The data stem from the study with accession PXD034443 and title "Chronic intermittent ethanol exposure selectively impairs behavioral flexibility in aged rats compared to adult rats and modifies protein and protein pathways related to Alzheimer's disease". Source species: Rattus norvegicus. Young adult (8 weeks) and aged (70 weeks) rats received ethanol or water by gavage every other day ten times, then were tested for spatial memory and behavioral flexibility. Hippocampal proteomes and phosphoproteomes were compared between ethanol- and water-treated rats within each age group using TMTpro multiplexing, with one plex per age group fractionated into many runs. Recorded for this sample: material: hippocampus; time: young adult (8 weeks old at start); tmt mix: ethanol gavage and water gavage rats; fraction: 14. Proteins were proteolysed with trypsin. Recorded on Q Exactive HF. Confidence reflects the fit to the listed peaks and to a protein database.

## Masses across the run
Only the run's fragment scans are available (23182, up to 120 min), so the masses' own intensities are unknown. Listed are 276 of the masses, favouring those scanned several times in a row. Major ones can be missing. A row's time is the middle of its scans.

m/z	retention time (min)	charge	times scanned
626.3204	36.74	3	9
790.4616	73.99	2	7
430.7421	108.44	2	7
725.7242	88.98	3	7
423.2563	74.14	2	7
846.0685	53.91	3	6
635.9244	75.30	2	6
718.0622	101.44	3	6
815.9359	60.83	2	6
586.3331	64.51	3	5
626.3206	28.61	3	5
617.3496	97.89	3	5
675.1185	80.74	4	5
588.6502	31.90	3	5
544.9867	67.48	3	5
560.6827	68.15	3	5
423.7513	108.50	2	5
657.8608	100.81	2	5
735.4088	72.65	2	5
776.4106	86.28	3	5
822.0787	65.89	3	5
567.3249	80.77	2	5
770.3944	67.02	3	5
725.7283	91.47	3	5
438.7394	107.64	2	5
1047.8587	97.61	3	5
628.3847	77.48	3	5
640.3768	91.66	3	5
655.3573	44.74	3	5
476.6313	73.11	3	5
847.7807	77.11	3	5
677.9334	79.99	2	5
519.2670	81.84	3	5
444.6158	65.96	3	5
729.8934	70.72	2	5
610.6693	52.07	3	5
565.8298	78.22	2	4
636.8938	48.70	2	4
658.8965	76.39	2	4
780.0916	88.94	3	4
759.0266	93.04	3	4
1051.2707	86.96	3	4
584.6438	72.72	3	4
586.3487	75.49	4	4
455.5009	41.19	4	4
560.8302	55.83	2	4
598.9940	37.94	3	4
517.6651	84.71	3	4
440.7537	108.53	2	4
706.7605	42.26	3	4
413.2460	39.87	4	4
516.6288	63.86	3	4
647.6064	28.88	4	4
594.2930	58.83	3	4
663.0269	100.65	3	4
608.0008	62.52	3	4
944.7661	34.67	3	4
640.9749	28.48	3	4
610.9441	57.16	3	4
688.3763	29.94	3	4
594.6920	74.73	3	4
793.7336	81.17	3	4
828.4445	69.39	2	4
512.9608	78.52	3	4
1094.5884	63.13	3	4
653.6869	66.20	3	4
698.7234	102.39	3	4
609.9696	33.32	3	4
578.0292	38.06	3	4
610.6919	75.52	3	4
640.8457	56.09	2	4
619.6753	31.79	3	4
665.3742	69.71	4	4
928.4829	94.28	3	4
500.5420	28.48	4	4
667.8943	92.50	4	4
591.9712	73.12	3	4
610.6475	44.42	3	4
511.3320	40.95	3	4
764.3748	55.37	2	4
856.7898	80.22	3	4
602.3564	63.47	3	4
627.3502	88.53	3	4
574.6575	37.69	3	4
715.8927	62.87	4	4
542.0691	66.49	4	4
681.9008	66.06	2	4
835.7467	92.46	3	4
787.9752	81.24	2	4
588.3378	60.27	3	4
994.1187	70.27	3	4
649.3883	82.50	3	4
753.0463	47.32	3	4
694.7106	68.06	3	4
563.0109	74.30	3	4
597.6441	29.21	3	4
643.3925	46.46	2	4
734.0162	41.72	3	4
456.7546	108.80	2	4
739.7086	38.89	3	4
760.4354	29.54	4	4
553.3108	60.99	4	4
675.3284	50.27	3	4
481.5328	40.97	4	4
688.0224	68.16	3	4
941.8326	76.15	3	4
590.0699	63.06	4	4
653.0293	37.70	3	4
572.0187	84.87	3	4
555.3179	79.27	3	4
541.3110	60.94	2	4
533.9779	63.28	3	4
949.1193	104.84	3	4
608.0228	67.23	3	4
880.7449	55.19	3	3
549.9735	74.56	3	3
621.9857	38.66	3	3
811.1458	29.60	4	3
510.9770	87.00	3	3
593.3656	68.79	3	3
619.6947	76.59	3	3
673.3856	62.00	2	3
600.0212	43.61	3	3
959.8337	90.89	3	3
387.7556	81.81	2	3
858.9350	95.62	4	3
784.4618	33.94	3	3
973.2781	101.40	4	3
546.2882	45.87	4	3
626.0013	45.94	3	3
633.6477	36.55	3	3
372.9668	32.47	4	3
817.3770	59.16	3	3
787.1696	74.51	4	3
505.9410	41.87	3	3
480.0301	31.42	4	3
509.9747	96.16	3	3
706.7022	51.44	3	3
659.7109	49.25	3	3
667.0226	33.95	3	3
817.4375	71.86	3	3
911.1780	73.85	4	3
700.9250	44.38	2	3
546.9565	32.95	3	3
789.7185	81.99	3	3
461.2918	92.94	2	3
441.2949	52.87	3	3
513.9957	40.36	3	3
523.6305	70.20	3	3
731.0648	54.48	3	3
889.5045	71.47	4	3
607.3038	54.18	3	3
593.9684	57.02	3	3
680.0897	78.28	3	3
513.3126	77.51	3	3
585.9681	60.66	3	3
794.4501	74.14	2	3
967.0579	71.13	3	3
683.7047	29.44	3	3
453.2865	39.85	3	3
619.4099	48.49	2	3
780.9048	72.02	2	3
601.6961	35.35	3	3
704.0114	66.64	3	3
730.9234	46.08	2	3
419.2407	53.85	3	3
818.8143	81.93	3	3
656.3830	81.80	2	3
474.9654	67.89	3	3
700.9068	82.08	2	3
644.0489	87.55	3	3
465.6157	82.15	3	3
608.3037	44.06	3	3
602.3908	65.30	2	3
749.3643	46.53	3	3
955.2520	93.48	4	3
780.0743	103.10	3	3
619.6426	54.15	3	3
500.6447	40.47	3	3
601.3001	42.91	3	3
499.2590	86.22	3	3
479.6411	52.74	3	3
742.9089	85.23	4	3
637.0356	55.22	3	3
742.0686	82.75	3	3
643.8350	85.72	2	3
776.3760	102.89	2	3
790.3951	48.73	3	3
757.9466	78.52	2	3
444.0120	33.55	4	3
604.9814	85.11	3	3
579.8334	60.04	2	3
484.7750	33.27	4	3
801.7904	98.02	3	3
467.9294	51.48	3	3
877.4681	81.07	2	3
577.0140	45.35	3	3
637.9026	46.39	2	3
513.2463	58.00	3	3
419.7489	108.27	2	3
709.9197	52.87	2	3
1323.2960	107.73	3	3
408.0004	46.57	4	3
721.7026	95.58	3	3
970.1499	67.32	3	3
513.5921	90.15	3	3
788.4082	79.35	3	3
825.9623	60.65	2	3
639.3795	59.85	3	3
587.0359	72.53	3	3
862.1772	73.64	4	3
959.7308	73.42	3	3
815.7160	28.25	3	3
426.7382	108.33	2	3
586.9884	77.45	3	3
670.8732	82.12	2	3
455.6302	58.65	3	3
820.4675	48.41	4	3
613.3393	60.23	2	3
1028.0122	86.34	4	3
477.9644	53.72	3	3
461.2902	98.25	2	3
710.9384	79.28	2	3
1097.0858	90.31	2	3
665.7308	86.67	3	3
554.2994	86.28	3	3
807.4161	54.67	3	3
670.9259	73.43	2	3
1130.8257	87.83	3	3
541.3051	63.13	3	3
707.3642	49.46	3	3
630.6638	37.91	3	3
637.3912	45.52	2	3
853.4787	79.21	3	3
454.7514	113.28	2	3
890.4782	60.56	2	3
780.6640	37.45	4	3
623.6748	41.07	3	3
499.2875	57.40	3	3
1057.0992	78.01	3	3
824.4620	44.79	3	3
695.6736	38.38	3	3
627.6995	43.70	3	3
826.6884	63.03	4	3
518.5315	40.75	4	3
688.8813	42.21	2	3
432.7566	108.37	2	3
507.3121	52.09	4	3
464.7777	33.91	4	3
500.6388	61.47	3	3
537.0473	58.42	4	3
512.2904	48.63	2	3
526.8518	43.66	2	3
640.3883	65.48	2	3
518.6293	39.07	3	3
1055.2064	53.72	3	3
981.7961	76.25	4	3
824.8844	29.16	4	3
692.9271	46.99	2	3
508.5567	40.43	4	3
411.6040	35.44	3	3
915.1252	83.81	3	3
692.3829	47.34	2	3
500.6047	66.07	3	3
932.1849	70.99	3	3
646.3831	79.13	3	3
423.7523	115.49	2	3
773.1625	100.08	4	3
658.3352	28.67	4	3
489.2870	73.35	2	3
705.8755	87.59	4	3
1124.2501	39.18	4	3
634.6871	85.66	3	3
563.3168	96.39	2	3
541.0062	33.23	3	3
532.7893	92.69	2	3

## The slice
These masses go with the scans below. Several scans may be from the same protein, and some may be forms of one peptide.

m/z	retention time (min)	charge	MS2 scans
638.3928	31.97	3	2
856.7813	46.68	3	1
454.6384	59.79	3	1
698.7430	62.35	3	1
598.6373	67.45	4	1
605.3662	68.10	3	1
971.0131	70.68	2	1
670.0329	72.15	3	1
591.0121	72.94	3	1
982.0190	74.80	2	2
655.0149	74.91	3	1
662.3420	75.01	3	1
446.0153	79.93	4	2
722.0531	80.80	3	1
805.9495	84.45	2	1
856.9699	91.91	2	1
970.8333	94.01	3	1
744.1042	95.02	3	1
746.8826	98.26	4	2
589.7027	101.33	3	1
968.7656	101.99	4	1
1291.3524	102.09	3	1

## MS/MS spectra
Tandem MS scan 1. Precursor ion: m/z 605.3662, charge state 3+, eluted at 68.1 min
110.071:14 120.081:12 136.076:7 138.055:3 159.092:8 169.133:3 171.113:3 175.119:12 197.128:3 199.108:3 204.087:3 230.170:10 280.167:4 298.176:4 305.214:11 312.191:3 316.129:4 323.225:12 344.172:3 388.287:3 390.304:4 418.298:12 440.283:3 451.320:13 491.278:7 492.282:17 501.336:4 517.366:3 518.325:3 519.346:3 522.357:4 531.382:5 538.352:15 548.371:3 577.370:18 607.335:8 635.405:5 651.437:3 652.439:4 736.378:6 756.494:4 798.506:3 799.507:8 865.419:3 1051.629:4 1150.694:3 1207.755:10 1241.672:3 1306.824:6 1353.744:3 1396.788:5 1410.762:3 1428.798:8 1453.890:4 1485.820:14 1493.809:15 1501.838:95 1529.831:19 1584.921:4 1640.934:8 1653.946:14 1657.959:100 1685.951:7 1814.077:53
Leading candidate: [TMTpro]-LVK[TMTpro]EEVFWR
Reliability: 0.90
Close rivals: none found
Fragment annotation: 1814.077 -> parent, 418.298 -> b1, 120.081 -> Imm-F, 175.119 -> y1, 305.214 -> cleaved tag, 1207.755 -> b5, 607.335 -> y4, 159.092 -> Imm-W, 736.378 -> y5, 1306.824 -> b6, 1396.788 -> y8, 390.304 -> a1, 1453.890 -> b7, 865.419 -> y6, 517.366 -> b2, 344.172 -> y2-NH3

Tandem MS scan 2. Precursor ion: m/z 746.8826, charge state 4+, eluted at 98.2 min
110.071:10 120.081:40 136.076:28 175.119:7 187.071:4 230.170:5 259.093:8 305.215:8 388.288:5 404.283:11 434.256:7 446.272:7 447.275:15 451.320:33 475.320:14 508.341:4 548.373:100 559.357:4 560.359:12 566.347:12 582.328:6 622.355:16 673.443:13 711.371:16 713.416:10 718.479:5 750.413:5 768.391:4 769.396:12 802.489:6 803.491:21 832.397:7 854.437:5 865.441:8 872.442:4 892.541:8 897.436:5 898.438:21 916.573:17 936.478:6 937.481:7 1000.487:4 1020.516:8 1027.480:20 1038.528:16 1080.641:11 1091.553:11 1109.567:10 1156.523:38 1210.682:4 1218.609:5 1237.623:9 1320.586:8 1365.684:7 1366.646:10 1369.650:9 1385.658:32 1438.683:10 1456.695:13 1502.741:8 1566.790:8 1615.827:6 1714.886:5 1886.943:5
Leading candidate: [TMTpro]-GYC[Carbamidomethyl]FVSYLAHLVGDQEQFDK[TMTpro]
Reliability: 0.90
Close rivals: none found
Fragment annotation: 120.081 -> Imm-F, 451.320 -> y1, 136.076 -> Imm-Y, 566.347 -> y2, 110.071 -> Imm-H, 713.416 -> y3, 1502.741 -> b10, 305.215 -> cleaved tag, 1365.684 -> b9, 832.397 -> b4, 1615.827 -> b11, 1714.886 -> b12, 1886.943 -> b14, 1000.487 -> b6-H2O

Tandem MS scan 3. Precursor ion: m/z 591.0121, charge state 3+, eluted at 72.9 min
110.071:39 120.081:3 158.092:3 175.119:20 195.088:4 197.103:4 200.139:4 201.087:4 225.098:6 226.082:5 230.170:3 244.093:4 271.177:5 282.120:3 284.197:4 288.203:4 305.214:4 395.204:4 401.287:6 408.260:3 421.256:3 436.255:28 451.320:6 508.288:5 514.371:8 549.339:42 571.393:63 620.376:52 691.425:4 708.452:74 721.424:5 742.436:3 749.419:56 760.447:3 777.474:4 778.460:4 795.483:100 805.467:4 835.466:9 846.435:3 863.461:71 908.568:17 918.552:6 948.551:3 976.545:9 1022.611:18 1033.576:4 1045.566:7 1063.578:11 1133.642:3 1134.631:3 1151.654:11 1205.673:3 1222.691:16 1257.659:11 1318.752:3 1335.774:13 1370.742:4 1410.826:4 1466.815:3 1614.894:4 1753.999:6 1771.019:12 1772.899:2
Leading candidate: [TMTpro]-MLAENISHGLLLR
Reliability: 0.99
Close rivals: none found
Fragment annotation: 795.483 -> y7, 708.452 -> y6, 863.461 -> b5, 571.393 -> y5, 749.419 -> b4, 620.376 -> b3, 549.339 -> b2, 110.071 -> Imm-H, 436.255 -> b1, 175.119 -> y1, 1022.611 -> y9, 908.568 -> y8, 1222.691 -> y11, 1335.774 -> y12, 1771.019 -> parent, 1151.654 -> y10, 1063.578 -> b7, 1257.659 -> b9, 835.466 -> a5, 976.545 -> b6, 514.371 -> y4, 1045.566 -> b7-H2O, 225.098 -> internal SH, 401.287 -> y3, 721.424 -> a4, 226.082 -> internal EN-H2O, 271.177 -> y2-NH3, 305.214 -> cleaved tag, 395.204 -> internal ISHG, 777.474 -> y7-H2O, 1370.742 -> b10, 691.425 -> y6-NH3, 284.197 -> internal GLL, 195.088 -> internal HG, 288.203 -> y2, 197.103 -> internal SH-CO, 201.087 -> internal AE, 244.093 -> internal EN, 778.460 -> y7-NH3, 408.260 -> a1, 1133.642 -> y10-H2O, 158.092 -> y1-NH3, 948.551 -> a6, 282.120 -> internal SHG, 1205.673 -> y11-NH3, 1134.631 -> y10-NH3, 421.256 -> internal HGLL, 1318.752 -> y12-NH3, 846.435 -> b5-NH3

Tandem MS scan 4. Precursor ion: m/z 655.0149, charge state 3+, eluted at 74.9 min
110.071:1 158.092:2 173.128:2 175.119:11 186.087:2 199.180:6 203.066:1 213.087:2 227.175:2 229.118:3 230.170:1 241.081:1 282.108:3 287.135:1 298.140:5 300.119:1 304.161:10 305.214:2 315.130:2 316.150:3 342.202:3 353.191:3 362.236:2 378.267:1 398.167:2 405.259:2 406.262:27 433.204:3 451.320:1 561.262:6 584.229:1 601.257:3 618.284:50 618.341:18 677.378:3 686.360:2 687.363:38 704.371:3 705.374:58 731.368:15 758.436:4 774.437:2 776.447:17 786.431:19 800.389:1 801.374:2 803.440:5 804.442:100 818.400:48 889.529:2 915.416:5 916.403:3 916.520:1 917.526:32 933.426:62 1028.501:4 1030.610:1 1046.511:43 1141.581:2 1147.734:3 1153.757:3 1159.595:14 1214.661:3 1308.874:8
Leading candidate: [TMTpro]-TPDSVIIDSLGQEER
Reliability: 0.99
Close rivals: none found
Fragment annotation: 804.442 -> b5, 933.426 -> y8, 705.374 -> b4, 618.284 -> y5, 818.400 -> y7, 1046.511 -> y9, 687.363 -> b4-H2O, 917.526 -> b6, 406.262 -> b1, 786.431 -> b5-H2O, 618.341 -> b3, 776.447 -> a5, 731.368 -> y6, 1159.595 -> y10, 175.119 -> y1, 304.161 -> y2, 199.180 -> internal II-CO, 561.262 -> y4, 915.416 -> y8-H2O, 298.140 -> internal IDS-H2O, 1028.501 -> y9-H2O, 433.204 -> y3, 677.378 -> a4, 229.118 -> internal ID, 282.108 -> internal PDS-H2O, 916.403 -> y8-NH3, 342.202 -> internal IID, 1214.661 -> b9-H2O, 601.257 -> y5-NH3, 316.150 -> internal IDS, 186.087 -> internal GQ, 227.175 -> internal II, 1141.581 -> y10-H2O, 158.092 -> y1-NH3, 801.374 -> y7-NH3, 889.529 -> a6, 305.214 -> cleaved tag, 315.130 -> internal GQE, 213.087 -> internal PD, 800.389 -> y7-H2O, 1030.610 -> b7, 203.066 -> internal DS, 287.135 -> y2-NH3, 378.267 -> a1, 300.119 -> internal PDS

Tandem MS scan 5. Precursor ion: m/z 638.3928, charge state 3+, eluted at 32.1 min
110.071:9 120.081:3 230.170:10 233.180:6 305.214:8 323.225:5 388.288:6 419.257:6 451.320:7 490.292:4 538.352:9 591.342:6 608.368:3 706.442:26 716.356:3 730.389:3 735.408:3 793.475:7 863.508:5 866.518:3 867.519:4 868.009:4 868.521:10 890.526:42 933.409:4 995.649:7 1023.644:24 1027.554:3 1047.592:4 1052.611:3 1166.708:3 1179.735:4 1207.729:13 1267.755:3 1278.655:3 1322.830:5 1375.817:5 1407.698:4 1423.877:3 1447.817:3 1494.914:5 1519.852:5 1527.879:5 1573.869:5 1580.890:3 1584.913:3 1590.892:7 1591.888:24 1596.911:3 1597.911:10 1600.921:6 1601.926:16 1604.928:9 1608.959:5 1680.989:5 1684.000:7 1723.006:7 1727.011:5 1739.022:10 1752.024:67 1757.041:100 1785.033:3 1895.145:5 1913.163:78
Leading candidate: [TMTpro]-NATK[TMTpro]PSPASK[TMTpro]
Reliability: 0.99
Close rivals: none found
Fragment annotation: 1913.163 -> parent, 890.526 -> y6, 706.442 -> y4, 1023.644 -> b4, 1207.729 -> b6, 538.352 -> y2, 305.214 -> cleaved tag, 995.649 -> a4, 793.475 -> y5, 451.320 -> y1, 419.257 -> b1, 591.342 -> b3, 1322.830 -> y7, 1494.914 -> y9, 1375.817 -> b8, 490.292 -> b2, 1179.735 -> a6, 1423.877 -> y8

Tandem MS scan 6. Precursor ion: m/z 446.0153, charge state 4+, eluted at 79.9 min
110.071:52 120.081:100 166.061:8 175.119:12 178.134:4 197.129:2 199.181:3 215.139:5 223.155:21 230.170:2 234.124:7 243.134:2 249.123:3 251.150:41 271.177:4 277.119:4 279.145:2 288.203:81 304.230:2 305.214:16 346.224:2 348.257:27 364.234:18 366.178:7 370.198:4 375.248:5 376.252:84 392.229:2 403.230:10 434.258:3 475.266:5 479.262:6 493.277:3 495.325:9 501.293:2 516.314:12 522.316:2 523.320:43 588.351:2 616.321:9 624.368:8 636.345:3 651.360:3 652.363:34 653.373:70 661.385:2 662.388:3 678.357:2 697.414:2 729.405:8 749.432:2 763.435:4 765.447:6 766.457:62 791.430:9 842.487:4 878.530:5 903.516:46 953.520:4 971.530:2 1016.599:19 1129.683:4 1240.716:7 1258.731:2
Leading candidate: [TMTpro]-AFEILHLHLDLR
Reliability: 0.99
Close rivals: none found
Fragment annotation: 120.081 -> Imm-F, 376.252 -> b1, 288.203 -> y2, 653.373 -> y5, 766.457 -> y6, 110.071 -> Imm-H, 903.516 -> y7, 523.320 -> b2, 251.150 -> internal LH, 652.363 -> b3, 348.257 -> a1, 223.155 -> internal LH-CO, 1016.599 -> y8, 364.234 -> internal ILH, 305.214 -> cleaved tag, 175.119 -> y1, 516.314 -> y4, 403.230 -> y3, 495.325 -> a2, 624.368 -> a3, 366.178 -> internal HLD, 1240.716 -> y10-H2O, 765.447 -> b4, 479.262 -> internal LHLD, 878.530 -> b5, 215.139 -> internal EI-CO, 1129.683 -> y9, 271.177 -> y2-NH3, 277.119 -> internal FE, 493.277 -> internal EILH, 249.123 -> internal FE-CO, 636.345 -> y5-NH3, 1258.731 -> y10, 243.134 -> internal EI, 501.293 -> internal LHLH, 749.432 -> y6-NH3

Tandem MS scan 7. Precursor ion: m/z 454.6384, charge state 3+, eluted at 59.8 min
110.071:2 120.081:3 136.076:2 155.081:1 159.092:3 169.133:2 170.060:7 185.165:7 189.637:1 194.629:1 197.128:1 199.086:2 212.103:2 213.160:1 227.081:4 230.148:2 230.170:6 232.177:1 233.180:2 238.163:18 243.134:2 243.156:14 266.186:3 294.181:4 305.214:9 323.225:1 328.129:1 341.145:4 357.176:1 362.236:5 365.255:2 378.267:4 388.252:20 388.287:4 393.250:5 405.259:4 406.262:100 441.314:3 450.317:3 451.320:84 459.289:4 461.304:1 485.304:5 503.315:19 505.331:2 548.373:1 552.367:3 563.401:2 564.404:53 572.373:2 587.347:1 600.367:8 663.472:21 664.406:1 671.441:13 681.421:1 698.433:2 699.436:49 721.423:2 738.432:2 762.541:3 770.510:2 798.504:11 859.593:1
Leading candidate: [TMTpro]-TPPVVIK[TMTpro]
Reliability: 0.99
Close rivals: none found
Fragment annotation: 406.262 -> b1, 451.320 -> y1, 564.404 -> y2, 699.436 -> b4, 663.472 -> y3, 503.315 -> b2, 671.441 -> a4, 798.504 -> b5, 305.214 -> cleaved tag, 600.367 -> b3, 185.165 -> internal VI-CO, 485.304 -> b2-H2O, 393.250 -> internal PPVV, 294.181 -> internal PPV, 378.267 -> a1, 762.541 -> y4, 169.133 -> internal PV-CO, 770.510 -> a5, 572.373 -> a3, 197.128 -> internal PV, 681.421 -> b4-H2O, 213.160 -> internal VI, 859.593 -> y5

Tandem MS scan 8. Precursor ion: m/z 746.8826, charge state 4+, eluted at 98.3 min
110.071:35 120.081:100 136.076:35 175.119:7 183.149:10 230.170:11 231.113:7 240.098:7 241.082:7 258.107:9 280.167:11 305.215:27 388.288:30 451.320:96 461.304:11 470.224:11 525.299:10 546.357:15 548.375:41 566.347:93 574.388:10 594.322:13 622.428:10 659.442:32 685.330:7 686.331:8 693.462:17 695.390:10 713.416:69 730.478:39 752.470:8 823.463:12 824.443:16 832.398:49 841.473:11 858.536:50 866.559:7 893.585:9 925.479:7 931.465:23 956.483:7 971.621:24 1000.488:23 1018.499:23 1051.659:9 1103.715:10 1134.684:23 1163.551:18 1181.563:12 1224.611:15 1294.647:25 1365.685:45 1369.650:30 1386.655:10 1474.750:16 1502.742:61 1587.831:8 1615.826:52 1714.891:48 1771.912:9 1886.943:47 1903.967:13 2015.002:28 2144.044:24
The same precursor as scan 2 and at about the same time. Recurring here: that scan's b9, b10, b11, b12, b14, y1, y2 and y3.
Leading candidate: [TMTpro]-GYC[Carbamidomethyl]FVSYLAHLVGDQEQFDK[TMTpro]
Reliability: 0.99
Close rivals: none found
Fragment annotation: 120.081 -> Imm-F, 451.320 -> y1, 566.347 -> y2, 713.416 -> y3, 1502.742 -> b10, 1615.826 -> b11, 832.398 -> b4, 1714.891 -> b12, 1886.943 -> b14, 1365.685 -> b9, 136.076 -> Imm-Y, 110.071 -> Imm-H, 2015.002 -> b15, 305.215 -> cleaved tag, 1294.647 -> b8, 2144.044 -> b16, 931.465 -> b5, 1000.488 -> b6-H2O, 1018.499 -> b6, 1163.551 -> b7-H2O, 824.443 -> y4-NH3, 1474.750 -> a10, 1181.563 -> b7, 823.463 -> y4-H2O, 841.473 -> y4, 525.299 -> b2, 258.107 -> internal QE, 1771.912 -> b13, 1587.831 -> a11, 240.098 -> internal QE-H2O, 685.330 -> b3

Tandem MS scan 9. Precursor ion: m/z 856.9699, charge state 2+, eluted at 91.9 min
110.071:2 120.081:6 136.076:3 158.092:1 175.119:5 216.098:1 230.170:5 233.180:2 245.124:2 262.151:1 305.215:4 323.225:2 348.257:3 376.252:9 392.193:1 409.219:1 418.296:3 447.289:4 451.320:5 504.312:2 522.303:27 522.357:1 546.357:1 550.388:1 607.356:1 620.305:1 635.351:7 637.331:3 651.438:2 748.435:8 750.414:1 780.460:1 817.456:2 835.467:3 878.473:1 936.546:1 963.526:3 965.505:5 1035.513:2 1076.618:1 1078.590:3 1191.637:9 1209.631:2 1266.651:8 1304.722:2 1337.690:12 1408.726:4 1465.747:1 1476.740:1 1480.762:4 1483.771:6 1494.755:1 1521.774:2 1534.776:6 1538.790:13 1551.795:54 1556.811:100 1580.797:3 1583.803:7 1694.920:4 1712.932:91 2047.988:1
Leading candidate: [TMTpro]-AAGMLSQLDLFSR
Reliability: 0.99
Close rivals: none found
Fragment annotation: 1712.932 -> parent, 522.303 -> y4, 1337.690 -> y12, 1191.637 -> b9, 376.252 -> b1, 748.435 -> b5, 1266.651 -> y11, 635.351 -> b4, 120.081 -> Imm-F, 175.119 -> y1, 965.505 -> y8, 447.289 -> b2, 305.215 -> cleaved tag, 1078.590 -> y9, 348.257 -> a1, 835.467 -> b6, 963.526 -> b7, 637.331 -> y5, 504.312 -> b3, 245.124 -> y2-NH3, 1209.631 -> y10, 817.456 -> b6-H2O, 1304.722 -> b10, 607.356 -> a4, 392.193 -> y3-NH3, 750.414 -> y6, 1076.618 -> b8, 262.151 -> y2, 878.473 -> y7, 620.305 -> y5-NH3, 158.092 -> y1-NH3, 409.219 -> y3

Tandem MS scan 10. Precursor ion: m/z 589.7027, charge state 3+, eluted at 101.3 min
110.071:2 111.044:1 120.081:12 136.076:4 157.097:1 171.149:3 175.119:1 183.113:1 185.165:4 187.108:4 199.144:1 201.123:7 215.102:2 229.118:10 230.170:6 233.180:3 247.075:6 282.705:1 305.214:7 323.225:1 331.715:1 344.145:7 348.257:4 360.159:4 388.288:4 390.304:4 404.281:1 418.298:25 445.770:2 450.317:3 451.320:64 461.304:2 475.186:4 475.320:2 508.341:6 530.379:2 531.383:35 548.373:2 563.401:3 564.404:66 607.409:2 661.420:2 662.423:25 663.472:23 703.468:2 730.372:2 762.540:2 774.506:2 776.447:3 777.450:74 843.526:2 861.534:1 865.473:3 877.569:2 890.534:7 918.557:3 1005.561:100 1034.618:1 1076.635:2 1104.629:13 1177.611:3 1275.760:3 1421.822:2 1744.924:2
Leading candidate: [TMTpro]-ILMDLDVVLK[TMTpro]
Reliability: 0.99
Close rivals: none found
Fragment annotation: 1005.561 -> b6, 777.450 -> b4, 564.404 -> y2, 451.320 -> y1, 531.383 -> b2, 418.298 -> b1, 662.423 -> b3, 663.472 -> y3, 1104.629 -> b7, 229.118 -> internal DL, 201.123 -> internal DL-CO, 344.145 -> internal DLD, 305.214 -> cleaved tag, 890.534 -> b5, 247.075 -> internal MD, 475.186 -> internal MDLD, 360.159 -> internal LMD, 390.304 -> a1, 187.108 -> internal DV-CO, 171.149 -> internal VV-CO, 762.540 -> y4, 215.102 -> internal DV, 877.569 -> y5, 1076.635 -> a7, 199.144 -> internal VV, 282.705 -> y2++

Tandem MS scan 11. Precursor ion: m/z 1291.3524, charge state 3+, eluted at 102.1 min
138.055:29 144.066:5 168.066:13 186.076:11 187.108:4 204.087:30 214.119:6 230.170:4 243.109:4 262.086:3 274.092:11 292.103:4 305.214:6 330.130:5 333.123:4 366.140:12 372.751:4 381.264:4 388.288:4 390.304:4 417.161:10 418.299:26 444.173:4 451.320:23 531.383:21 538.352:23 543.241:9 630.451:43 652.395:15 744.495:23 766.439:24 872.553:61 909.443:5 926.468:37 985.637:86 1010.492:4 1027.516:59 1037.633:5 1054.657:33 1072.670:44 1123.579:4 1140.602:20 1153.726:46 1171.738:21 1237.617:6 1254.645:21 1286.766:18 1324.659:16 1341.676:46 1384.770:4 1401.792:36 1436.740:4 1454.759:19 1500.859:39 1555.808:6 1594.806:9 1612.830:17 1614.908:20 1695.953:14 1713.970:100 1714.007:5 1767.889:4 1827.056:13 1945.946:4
Leading candidate: [TMTpro]-ILVNQLSVDDVNVLTC[Carbamidomethyl]ATGTLSNLTC[Carbamidomethyl]NNSK[TMTpro]
Reliability: 0.99
Close rivals: none found
Fragment annotation: 1713.970 -> b13, 985.637 -> b6, 872.553 -> b5, 1027.516 -> y6, 1153.726 -> b8-H2O, 1341.676 -> y9, 1072.670 -> b7, 630.451 -> b3, 1500.859 -> b11, 926.468 -> y5, 1401.792 -> b10, 1054.657 -> b7-H2O, 418.299 -> b1, 766.439 -> y4, 744.495 -> b4, 451.320 -> y1, 538.352 -> y2, 1171.738 -> b8, 531.383 -> b2, 1254.645 -> y8, 1140.602 -> y7, 1614.908 -> b12, 1454.759 -> y10, 1286.766 -> b9, 1612.830 -> y12, 1324.659 -> y9-NH3, 652.395 -> y3, 1695.953 -> b13-H2O, 1827.056 -> b14, 417.161 -> internal SVDD, 1594.806 -> y12-H2O, 305.214 -> cleaved tag, 1237.617 -> y8-NH3, 1555.808 -> y11, 214.119 -> internal VN, 330.130 -> internal VDD, 909.443 -> y5-NH3, 444.173 -> internal DDVN, 187.108 -> internal SV, 1010.492 -> y6-NH3, 1384.770 -> b10-NH3, 1767.889 -> y14-NH3, 390.304 -> a1, 1436.740 -> y10-H2O, 1123.579 -> y7-NH3, 333.123 -> internal TC[Carbamidomethyl]A, 243.109 -> internal NQ, 262.086 -> internal TC[Carbamidomethyl]

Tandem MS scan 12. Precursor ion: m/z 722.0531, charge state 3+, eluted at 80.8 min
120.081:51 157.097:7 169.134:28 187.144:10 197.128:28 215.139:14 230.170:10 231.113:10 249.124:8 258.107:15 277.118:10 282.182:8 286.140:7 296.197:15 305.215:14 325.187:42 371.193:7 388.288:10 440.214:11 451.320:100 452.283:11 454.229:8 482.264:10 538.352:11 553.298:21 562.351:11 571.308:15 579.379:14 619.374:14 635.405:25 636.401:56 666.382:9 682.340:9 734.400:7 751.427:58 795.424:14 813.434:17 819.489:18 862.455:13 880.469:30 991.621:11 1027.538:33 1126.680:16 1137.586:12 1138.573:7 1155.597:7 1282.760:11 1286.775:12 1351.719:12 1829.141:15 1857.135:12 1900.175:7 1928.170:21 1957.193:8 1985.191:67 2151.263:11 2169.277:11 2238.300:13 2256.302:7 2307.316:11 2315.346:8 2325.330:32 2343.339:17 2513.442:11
Leading candidate: LTVADALEPVQFEDGQK[TMTpro]
Reliability: 0.99
Close rivals: none found
Fragment annotation: 451.320 -> y1, 751.427 -> y4, 636.401 -> y3, 120.081 -> Imm-F, 325.187 -> internal PVQ, 1027.538 -> y6, 880.469 -> y5, 197.128 -> b2-H2O, 553.298 -> b6-H2O, 813.434 -> b8, 296.197 -> b3-H2O, 571.308 -> b6, 258.107 -> internal ADA, 579.379 -> y2, 795.424 -> b8-H2O, 619.374 -> y3-NH3, 305.215 -> cleaved tag, 215.139 -> b2, 862.455 -> y5-H2O, 1351.719 -> y9, 1137.586 -> y7-H2O, 562.351 -> y2-NH3, 482.264 -> b5-H2O, 277.118 -> internal FE, 187.144 -> a2, 666.382 -> b7-H2O, 249.124 -> internal FE-CO, 454.229 -> internal EPVQ, 1155.597 -> y7, 734.400 -> y4-NH3, 1138.573 -> y7-NH3, 286.140 -> internal VAD, 371.193 -> internal ADAL

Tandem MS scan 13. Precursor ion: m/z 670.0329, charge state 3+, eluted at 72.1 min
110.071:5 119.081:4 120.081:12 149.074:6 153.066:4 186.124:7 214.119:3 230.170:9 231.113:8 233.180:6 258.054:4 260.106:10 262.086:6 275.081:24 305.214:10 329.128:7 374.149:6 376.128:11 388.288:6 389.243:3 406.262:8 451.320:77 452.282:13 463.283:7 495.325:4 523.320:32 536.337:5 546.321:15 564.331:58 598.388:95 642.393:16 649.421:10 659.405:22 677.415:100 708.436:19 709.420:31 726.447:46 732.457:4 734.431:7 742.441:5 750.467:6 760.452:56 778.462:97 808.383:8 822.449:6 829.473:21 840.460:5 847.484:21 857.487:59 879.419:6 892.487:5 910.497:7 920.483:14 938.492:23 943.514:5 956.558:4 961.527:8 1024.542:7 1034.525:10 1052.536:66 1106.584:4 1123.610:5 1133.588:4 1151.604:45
Leading candidate: [TMTpro]-TGTLTC[Carbamidomethyl]NVMQFK[TMTpro]
Reliability: 0.99
Close rivals: none found
Fragment annotation: 677.415 -> b4, 778.462 -> b5, 598.388 -> y2, 451.320 -> y1, 1052.536 -> b7, 857.487 -> y4, 564.331 -> b3, 760.452 -> b5-H2O, 726.447 -> y3, 1151.604 -> b8, 709.420 -> y3-NH3, 275.081 -> internal C[Carbamidomethyl]N, 938.492 -> b6, 659.405 -> b4-H2O, 708.436 -> y3-H2O, 546.321 -> b3-H2O, 920.483 -> b6-H2O, 120.081 -> Imm-F, 376.128 -> internal TC[Carbamidomethyl]N, 260.106 -> internal MQ, 649.421 -> a4, 305.214 -> cleaved tag, 1034.525 -> b7-H2O, 406.262 -> b1, 1024.542 -> a7, 186.124 -> internal NV-CO, 910.497 -> a6, 463.283 -> b2, 750.467 -> a5, 262.086 -> internal TC[Carbamidomethyl], 374.149 -> internal C[Carbamidomethyl]NV, 1123.610 -> a8, 536.337 -> a3, 840.460 -> y4-NH3, 1133.588 -> b8-H2O, 956.558 -> y5, 214.119 -> internal NV

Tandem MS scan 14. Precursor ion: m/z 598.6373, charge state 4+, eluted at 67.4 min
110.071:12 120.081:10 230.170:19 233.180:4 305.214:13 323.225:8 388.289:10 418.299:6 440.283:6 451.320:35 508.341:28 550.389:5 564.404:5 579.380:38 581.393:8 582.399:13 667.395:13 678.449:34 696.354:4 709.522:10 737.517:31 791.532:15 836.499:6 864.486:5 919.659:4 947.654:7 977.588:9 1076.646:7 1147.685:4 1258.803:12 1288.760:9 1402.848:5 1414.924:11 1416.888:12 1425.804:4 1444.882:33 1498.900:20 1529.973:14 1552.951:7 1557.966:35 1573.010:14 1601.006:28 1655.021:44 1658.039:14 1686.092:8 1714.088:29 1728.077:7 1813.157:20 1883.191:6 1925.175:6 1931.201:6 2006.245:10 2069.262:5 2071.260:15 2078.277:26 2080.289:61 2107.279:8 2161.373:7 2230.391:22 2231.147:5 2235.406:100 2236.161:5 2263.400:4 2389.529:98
Leading candidate: [TMTpro]-K[TMTpro]MATK[TMTpro]QLNLK[TMTpro]
Reliability: 0.80
Close rivals: none found
Fragment annotation: 1655.021 -> y9, 451.320 -> y1, 678.449 -> y3, 737.517 -> b1, 1714.088 -> b7, 1601.006 -> b6, 791.532 -> y4, 1573.010 -> a6, 305.214 -> cleaved tag, 709.522 -> a1, 1686.092 -> a7, 564.404 -> y2

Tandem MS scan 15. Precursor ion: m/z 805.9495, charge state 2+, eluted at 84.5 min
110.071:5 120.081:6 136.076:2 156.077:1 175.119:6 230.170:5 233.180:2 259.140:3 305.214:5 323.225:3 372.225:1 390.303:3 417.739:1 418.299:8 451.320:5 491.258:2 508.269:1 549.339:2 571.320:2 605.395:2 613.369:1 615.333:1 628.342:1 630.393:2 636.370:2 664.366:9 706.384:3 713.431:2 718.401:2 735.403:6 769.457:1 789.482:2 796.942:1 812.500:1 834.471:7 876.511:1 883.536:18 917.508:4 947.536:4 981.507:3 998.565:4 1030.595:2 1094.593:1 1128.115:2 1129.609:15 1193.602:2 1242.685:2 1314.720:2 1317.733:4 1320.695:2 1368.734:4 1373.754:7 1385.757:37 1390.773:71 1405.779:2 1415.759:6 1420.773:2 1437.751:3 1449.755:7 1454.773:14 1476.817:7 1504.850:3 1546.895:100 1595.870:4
Leading candidate: [TMTpro]-LMDAVM[Oxidation]LQLTR
Reliability: 0.90
Close rivals: none found
Fragment annotation: 883.536 -> y8-CH4SO, 1129.609 -> y10-CH4SO, 664.366 -> b3, 418.299 -> b1, 834.471 -> b5, 175.119 -> y1, 735.403 -> b4, 305.214 -> cleaved tag, 998.565 -> y9-CH4SO, 1317.733 -> b9-H2O, 917.508 -> b6-CH4SO, 947.536 -> y8, 390.303 -> a1, 981.507 -> b6, 259.140 -> y2-NH3, 549.339 -> b2, 1193.602 -> y10, 713.431 -> y6-CH4SO, 1030.595 -> b7-CH4SO, 636.370 -> a3, 630.393 -> y5, 1094.593 -> b7, 613.369 -> y5-NH3, 796.942 -> parent-H2O++, 812.500 -> y7-CH4SO, 372.225 -> y3-NH3

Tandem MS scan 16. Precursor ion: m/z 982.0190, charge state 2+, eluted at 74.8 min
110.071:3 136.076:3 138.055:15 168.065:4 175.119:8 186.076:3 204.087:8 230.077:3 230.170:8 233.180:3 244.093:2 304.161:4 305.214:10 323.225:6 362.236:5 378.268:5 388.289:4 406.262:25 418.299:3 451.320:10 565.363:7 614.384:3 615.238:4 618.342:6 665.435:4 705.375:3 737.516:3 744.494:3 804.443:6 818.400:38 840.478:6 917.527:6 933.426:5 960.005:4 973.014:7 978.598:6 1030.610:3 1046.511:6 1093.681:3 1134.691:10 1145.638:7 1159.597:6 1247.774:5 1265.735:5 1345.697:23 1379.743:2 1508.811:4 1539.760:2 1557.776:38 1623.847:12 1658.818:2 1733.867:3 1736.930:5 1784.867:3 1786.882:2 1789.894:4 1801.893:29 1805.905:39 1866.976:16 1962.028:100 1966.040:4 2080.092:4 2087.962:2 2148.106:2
Same neutral mass as scan 4, at another charge and at about the same time. Shared peaks include that scan's b6, b7, y1, y2, y7, y8, y9 and y10.
Leading candidate: [TMTpro]-TPDSVIIDSLGQEER
Reliability: 0.99
Close rivals: none found
Fragment annotation: 1557.776 -> y14, 818.400 -> y7, 406.262 -> b1, 1345.697 -> y12, 305.214 -> cleaved tag, 175.119 -> y1, 1145.638 -> b8, 973.014 -> parent-H2O++, 618.342 -> b3, 1159.597 -> y10, 917.527 -> b6, 1046.511 -> y9, 804.443 -> b5, 378.268 -> a1, 933.426 -> y8, 304.161 -> y2, 705.375 -> b4, 1030.610 -> b7, 1539.760 -> y14-H2O

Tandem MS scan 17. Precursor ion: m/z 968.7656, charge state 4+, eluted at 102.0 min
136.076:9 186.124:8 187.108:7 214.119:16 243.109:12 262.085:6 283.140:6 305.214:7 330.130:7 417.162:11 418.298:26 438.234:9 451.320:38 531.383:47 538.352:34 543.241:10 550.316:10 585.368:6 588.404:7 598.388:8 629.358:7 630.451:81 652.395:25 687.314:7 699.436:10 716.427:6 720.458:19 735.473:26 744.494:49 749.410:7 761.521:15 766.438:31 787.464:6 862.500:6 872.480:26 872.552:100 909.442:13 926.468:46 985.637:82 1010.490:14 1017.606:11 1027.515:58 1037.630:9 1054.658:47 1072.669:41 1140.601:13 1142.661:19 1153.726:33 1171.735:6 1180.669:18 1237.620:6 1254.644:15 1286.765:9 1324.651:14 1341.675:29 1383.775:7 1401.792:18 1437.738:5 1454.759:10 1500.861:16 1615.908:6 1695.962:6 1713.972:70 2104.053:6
Same neutral mass as scan 11, in a different charge state and at about the same time. Shared peaks include that scan's y3, y4, y5, y6, y7, y8, y9 and y10.
Leading candidate: [TMTpro]-ILVNQLSVDDVNVLTC[Carbamidomethyl]ATGTLSNLTC[Carbamidomethyl]NNSK[TMTpro]
Reliability: 0.99
Close rivals: none found
Fragment annotation: 872.552 -> b5, 985.637 -> b6, 630.451 -> b3, 1713.972 -> b13, 1027.515 -> y6, 744.494 -> b4, 1054.658 -> b7-H2O, 531.383 -> b2, 926.468 -> y5, 1072.669 -> b7, 451.320 -> y1, 538.352 -> y2, 1153.726 -> b8-H2O, 766.438 -> y4, 1341.675 -> y9, 418.298 -> b1, 652.395 -> y3, 1401.792 -> b10, 1500.861 -> b11, 214.119 -> internal VN, 1254.644 -> y8, 1010.490 -> y6-NH3, 1324.651 -> y9-NH3, 1140.601 -> y7, 909.442 -> y5-NH3, 243.109 -> internal NQ, 417.162 -> internal SVDD, 1454.759 -> y10, 1286.765 -> b9, 186.124 -> internal VN-CO, 187.108 -> internal SV, 330.130 -> internal VDD, 1383.775 -> b10-H2O, 305.214 -> cleaved tag, 749.410 -> y4-NH3, 1171.735 -> b8, 262.085 -> internal TC[Carbamidomethyl], 1695.962 -> b13-H2O, 1237.620 -> y8-NH3, 1437.738 -> y10-NH3

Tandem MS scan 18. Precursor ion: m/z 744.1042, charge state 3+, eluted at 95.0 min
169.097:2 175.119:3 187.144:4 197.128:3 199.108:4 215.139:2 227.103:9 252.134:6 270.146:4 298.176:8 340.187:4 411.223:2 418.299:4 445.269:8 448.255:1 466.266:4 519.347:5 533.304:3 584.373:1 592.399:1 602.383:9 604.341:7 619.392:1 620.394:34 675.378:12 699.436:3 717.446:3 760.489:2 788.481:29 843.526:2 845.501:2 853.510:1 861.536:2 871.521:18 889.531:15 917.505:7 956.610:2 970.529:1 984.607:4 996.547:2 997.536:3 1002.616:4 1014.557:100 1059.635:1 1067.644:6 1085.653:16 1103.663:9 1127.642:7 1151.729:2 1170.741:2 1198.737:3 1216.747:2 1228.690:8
Leading candidate: [TMTpro]-LTTPATLTLPEIAASGLTR
Reliability: 0.99
Close rivals: none found
Fragment annotation: 1014.557 -> y10, 620.394 -> b3, 788.481 -> b5, 871.521 -> b6-H2O, 1085.653 -> b8-H2O, 889.531 -> b6, 675.378 -> y7, 602.383 -> b3-H2O, 227.103 -> internal PE, 1103.663 -> b8, 1228.690 -> y12, 604.341 -> y6, 1127.642 -> y11, 917.505 -> y9, 252.134 -> internal TPA-H2O, 519.347 -> b2, 984.607 -> b7-H2O, 270.146 -> internal TPA, 418.299 -> b1, 187.144 -> internal TL-CO, 1002.616 -> b7, 340.187 -> internal LPE, 199.108 -> internal TP, 699.436 -> b4-H2O, 533.304 -> y5, 1198.737 -> b9-H2O, 997.536 -> y10-NH3, 717.446 -> b4, 197.128 -> internal TL-H2O, 175.119 -> y1, 996.547 -> y10-H2O, 861.536 -> a6, 169.097 -> internal PA, 215.139 -> internal TL, 760.489 -> a5, 1216.747 -> b9, 411.223 -> internal PEIA, 592.399 -> a3

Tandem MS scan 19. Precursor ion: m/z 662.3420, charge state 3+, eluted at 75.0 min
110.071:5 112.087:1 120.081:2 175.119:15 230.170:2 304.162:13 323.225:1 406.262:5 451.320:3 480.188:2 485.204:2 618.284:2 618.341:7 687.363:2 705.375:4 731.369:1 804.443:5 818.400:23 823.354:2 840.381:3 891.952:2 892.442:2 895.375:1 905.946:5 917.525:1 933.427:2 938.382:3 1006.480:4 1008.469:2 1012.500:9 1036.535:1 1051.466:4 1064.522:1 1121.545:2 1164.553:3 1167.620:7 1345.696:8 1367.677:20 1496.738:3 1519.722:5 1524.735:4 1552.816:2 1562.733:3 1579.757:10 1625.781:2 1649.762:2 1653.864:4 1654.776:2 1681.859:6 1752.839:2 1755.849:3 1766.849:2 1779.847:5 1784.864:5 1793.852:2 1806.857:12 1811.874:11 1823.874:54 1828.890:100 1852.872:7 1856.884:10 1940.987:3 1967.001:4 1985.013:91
Against scan 16, this peptide measures about 21.98 Da heavier. Shared peaks include that scan's b1, b3, b4, b5, b6, y1, y2 and y7. Shifted by that mass: that scan's b8 to 1167.620, y12 to 1367.677, y14 to 1579.757.
Leading candidate: [TMTpro]-TPDSVIIDSLGQEER, carrying a sodium ion in place of a proton (+21.982 Da) at an undetermined site
Reliability: 0.90
Close rivals: none found
Fragment annotation: 1985.013 -> parent, 818.400 -> y7, 1367.677 -> y12, 175.119 -> y1, 304.162 -> y2, 1579.757 -> y14, 618.341 -> b3, 1167.620 -> b8, 1681.859 -> b13, 406.262 -> b1, 804.443 -> b5, 705.375 -> b4, 1653.864 -> a13, 1051.466 -> y9-NH3, 1562.733 -> y14-NH3, 1164.553 -> y10-NH3, 938.382 -> y8-NH3, 1552.816 -> b12, 618.284 -> y5, 687.363 -> b4-H2O, 112.087 -> Imm-R-NH3, 917.525 -> b6, 731.369 -> y6

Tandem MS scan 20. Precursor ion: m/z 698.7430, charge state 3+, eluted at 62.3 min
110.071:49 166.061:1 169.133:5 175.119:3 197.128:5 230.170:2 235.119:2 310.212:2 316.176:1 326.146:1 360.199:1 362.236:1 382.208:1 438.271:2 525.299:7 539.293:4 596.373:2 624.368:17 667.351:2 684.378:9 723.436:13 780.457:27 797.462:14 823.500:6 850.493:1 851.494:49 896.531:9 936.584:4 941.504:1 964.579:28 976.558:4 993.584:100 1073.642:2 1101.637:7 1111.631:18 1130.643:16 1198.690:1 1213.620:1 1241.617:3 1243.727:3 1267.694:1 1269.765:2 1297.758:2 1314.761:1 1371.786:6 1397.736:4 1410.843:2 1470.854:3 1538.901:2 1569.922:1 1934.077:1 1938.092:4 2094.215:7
Leading candidate: [TMTpro]-GYVVGAIHPVIQPVGQR
Reliability: 0.99
Close rivals: none found
Fragment annotation: 993.584 -> y9, 110.071 -> Imm-H, 851.494 -> b6, 964.579 -> b7, 780.457 -> b5, 624.368 -> b3, 1130.643 -> y10, 797.462 -> y7, 723.436 -> b4, 896.531 -> y8, 684.378 -> y6, 1101.637 -> b8, 2094.215 -> parent, 525.299 -> b2, 823.500 -> a6, 1371.786 -> y13, 169.133 -> internal PV-CO, 197.128 -> internal PV, 936.584 -> a7, 976.558 -> y9-NH3, 539.293 -> y5-NH3, 1470.854 -> y14, 175.119 -> y1, 1243.727 -> y11, 1297.758 -> b10, 667.351 -> y6-NH3, 438.271 -> internal PVIQ, 235.119 -> internal HP, 1538.901 -> b12, 596.373 -> a3, 1073.642 -> a8, 1269.765 -> a10, 310.212 -> internal PVI, 1410.843 -> b11, 1198.690 -> b9, 1569.922 -> y15, 1314.761 -> y12, 360.199 -> y3, 362.236 -> b1, 382.208 -> internal QPVG

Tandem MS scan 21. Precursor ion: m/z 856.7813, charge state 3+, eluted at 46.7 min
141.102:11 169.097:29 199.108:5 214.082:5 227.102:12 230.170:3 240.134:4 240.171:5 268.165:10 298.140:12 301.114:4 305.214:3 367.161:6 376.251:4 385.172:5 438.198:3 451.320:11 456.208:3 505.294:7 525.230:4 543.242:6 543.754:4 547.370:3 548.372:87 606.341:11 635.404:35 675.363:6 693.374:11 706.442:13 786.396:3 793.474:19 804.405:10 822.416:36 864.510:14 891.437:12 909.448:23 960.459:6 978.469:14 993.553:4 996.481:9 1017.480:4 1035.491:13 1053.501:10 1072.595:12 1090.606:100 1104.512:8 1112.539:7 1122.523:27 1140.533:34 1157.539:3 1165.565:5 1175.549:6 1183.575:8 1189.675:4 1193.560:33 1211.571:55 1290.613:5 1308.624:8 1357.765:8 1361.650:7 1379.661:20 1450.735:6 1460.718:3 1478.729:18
Leading candidate: [TMTpro]-AETSESSGSAPAVPEASASPK[TMTpro]
Reliability: 0.99
Close rivals: none found
Fragment annotation: 1090.606 -> y8, 548.372 -> y2, 1211.571 -> b10, 822.416 -> b5, 635.404 -> y3, 1140.533 -> b9, 1193.560 -> b10-H2O, 169.097 -> internal AP, 1122.523 -> b9-H2O, 909.448 -> b6, 1379.661 -> b12, 793.474 -> y5, 1478.729 -> b13, 864.510 -> y6, 978.469 -> b7-H2O, 706.442 -> y4, 1035.491 -> b8-H2O, 891.437 -> b6-H2O, 298.140 -> internal PEA, 1072.595 -> y8-H2O, 227.102 -> internal PE, 451.320 -> y1, 606.341 -> b3, 693.374 -> b4, 141.102 -> internal AP-CO, 268.165 -> internal PAV, 1053.501 -> b8, 804.405 -> b5-H2O, 996.481 -> b7, 1357.765 -> y11, 1183.575 -> a10, 1308.624 -> b11, 1361.650 -> b12-H2O, 505.294 -> b2, 1112.539 -> a9, 1450.735 -> a13, 543.242 -> internal PEASAS, 675.363 -> b4-H2O, 1290.613 -> b11-H2O, 199.108 -> internal PE-CO, 385.172 -> internal PEAS, 1189.675 -> y9, 993.553 -> y7, 376.251 -> b1, 240.134 -> internal APA, 456.208 -> internal PEASA, 305.214 -> cleaved tag, 1460.718 -> b13-H2O

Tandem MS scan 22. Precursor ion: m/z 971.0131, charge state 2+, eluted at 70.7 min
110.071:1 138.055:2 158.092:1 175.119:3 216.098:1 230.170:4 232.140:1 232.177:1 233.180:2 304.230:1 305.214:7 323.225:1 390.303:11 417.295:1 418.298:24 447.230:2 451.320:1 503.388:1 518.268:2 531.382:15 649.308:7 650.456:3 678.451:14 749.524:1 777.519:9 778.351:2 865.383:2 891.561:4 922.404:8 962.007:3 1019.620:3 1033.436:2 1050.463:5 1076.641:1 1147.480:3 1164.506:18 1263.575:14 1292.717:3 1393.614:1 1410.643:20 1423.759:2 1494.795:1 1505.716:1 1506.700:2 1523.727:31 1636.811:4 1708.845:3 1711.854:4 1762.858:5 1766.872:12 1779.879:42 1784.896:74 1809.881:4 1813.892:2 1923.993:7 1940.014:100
Leading candidate: [TMTpro]-ILFVNQGSEMASQGR
Reliability: 0.99
Close rivals: none found
Fragment annotation: 1523.727 -> y14, 418.298 -> b1, 1410.643 -> y13, 1164.506 -> y11, 531.382 -> b2, 1263.575 -> y12, 678.451 -> b3, 390.303 -> a1, 777.519 -> b4, 922.404 -> y9, 305.214 -> cleaved tag, 649.308 -> y6, 1050.463 -> y10, 891.561 -> b5, 175.119 -> y1, 962.007 -> parent-H2O++, 1147.480 -> y11-NH3, 1019.620 -> b6, 650.456 -> a3, 1292.717 -> b9, 518.268 -> y5, 447.230 -> y4, 865.383 -> y8, 1506.700 -> y14-NH3, 778.351 -> y7, 1423.759 -> b10, 1033.436 -> y10-NH3, 1076.641 -> b7, 232.140 -> y2, 749.524 -> a4, 1494.795 -> b11, 1505.716 -> y14-H2O, 1393.614 -> y13-NH3, 503.388 -> a2, 158.092 -> y1-NH3, 216.098 -> internal SQ

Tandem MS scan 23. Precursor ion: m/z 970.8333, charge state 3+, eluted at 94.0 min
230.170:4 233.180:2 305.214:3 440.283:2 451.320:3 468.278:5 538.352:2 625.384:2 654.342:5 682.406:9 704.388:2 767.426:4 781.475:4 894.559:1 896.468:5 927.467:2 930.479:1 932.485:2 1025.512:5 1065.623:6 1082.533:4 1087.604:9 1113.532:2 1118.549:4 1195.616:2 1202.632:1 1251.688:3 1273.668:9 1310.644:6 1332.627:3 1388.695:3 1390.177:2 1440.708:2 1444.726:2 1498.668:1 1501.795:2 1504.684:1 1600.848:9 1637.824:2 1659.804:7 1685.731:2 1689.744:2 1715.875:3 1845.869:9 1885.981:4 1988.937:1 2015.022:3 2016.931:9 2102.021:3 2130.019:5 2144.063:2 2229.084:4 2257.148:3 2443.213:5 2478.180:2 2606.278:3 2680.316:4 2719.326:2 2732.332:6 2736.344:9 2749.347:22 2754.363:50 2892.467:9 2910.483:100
Leading candidate: [TMTpro]-YGELEEGIDVLDADGNLVGSSK[TMTpro], carrying a sodium ion in place of a proton (+21.982 Da) at an undetermined site
Reliability: 0.90
Close rivals: none found
Fragment annotation: 2910.483 -> parent, 1845.869 -> b14, 682.406 -> y4, 2016.931 -> b16, 1600.848 -> y13, 1659.804 -> b12, 1065.623 -> y8, 1310.644 -> b9, 2130.019 -> b17, 896.468 -> b5, 654.342 -> b3, 2443.213 -> y21, 468.278 -> b1, 1025.512 -> b6, 2229.084 -> b18, 1885.981 -> y16, 781.475 -> y5, 767.426 -> b4, 1082.533 -> b7, 305.214 -> cleaved tag, 2102.021 -> a17, 1251.688 -> y10, 1388.695 -> y11, 1715.875 -> y14, 2257.148 -> y19, 451.320 -> y1, 2015.022 -> y17, 538.352 -> y2, 625.384 -> y3, 440.283 -> a1, 1195.616 -> b8, 2144.063 -> y18, 1988.937 -> a16, 894.559 -> y6

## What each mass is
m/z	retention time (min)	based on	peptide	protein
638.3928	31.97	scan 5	[TMTpro]-NATK[TMTpro]PSPASK[TMTpro]	Sfxn5
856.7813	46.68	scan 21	[TMTpro]-AETSESSGSAPAVPEASASPK[TMTpro]	Mecp2
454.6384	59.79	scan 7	[TMTpro]-TPPVVIK[TMTpro]	Syap1
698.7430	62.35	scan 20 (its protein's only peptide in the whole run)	[TMTpro]-GYVVGAIHPVIQPVGQR	Rftn2 (rests on one peptide)
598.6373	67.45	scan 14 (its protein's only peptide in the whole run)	[TMTpro]-K[TMTpro]MATK[TMTpro]QLNLK[TMTpro] (uncertain)	Ibtk, if the peptide is right (rests on one peptide)
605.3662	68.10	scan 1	[TMTpro]-LVK[TMTpro]EEVFWR	Syap1
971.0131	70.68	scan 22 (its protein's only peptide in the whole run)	[TMTpro]-ILFVNQGSEMASQGR	Ufsp2 (rests on one peptide)
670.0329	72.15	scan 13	[TMTpro]-TGTLTC[Carbamidomethyl]NVMQFK[TMTpro]	Atp8a1
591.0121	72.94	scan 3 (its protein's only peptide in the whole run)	[TMTpro]-MLAENISHGLLLR	Ampd2 (rests on one peptide)
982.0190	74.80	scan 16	[TMTpro]-TPDSVIIDSLGQEER	Atp8a1
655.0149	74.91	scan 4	[TMTpro]-TPDSVIIDSLGQEER	Atp8a1
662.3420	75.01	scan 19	[TMTpro]-TPDSVIIDSLGQEER and a sodium ion in place of a proton (+21.982 Da), position not fixed by the fragments	Atp8a1
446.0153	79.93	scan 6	[TMTpro]-AFEILHLHLDLR	Rnpep
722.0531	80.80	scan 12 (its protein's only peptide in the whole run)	LTVADALEPVQFEDGQK[TMTpro]	Prkar1a (rests on one peptide)
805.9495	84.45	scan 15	[TMTpro]-LMDAVM[Oxidation]LQLTR	Rogdi
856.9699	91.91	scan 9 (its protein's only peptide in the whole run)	[TMTpro]-AAGMLSQLDLFSR	Igbp1 (rests on one peptide)
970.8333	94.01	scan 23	[TMTpro]-YGELEEGIDVLDADGNLVGSSK[TMTpro] + a sodium ion in place of a proton (+21.982 Da) (site open)	Sfxn5
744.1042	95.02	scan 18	[TMTpro]-LTTPATLTLPEIAASGLTR	Rogdi
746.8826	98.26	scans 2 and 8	[TMTpro]-GYC[Carbamidomethyl]FVSYLAHLVGDQEQFDK[TMTpro]	Rnpep
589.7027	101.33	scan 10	[TMTpro]-ILMDLDVVLK[TMTpro]	Map2k7
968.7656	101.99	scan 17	[TMTpro]-ILVNQLSVDDVNVLTC[Carbamidomethyl]ATGTLSNLTC[Carbamidomethyl]NNSK[TMTpro]	Jup
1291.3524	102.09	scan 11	[TMTpro]-ILVNQLSVDDVNVLTC[Carbamidomethyl]ATGTLSNLTC[Carbamidomethyl]NNSK[TMTpro]	Jup

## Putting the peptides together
- Scans 1 and 7: 2 peptides of Synapse-associated protein 1 (Syap1, A6K2N4). These scans cover residues 201-209 and 257-263 of its 360 residues.
- Scans 2, 6 and 8: 2 peptides of Aminopeptidase B (Rnpep, O09175). These scans cover residues 33-44 and 417-436 of its 650 residues.
- Scans 4, 13, 16 and 19: 2 peptides of Phospholipid-transporting ATPase (Atp8a1, A6JDA0). These scans cover residues 411-422 and 511-525 of its 1088 residues.
- Scans 5 and 23: 2 peptides of Sideroflexin-5 (Sfxn5, Q8CFD0). These scans cover residues 155-164 and 223-244 of its 342 residues.
- Scans 15 and 18: 2 peptides of Protein rogdi homolog (Rogdi, Q4V7D2). These scans cover residues 145-155 and 160-178 of its 287 residues.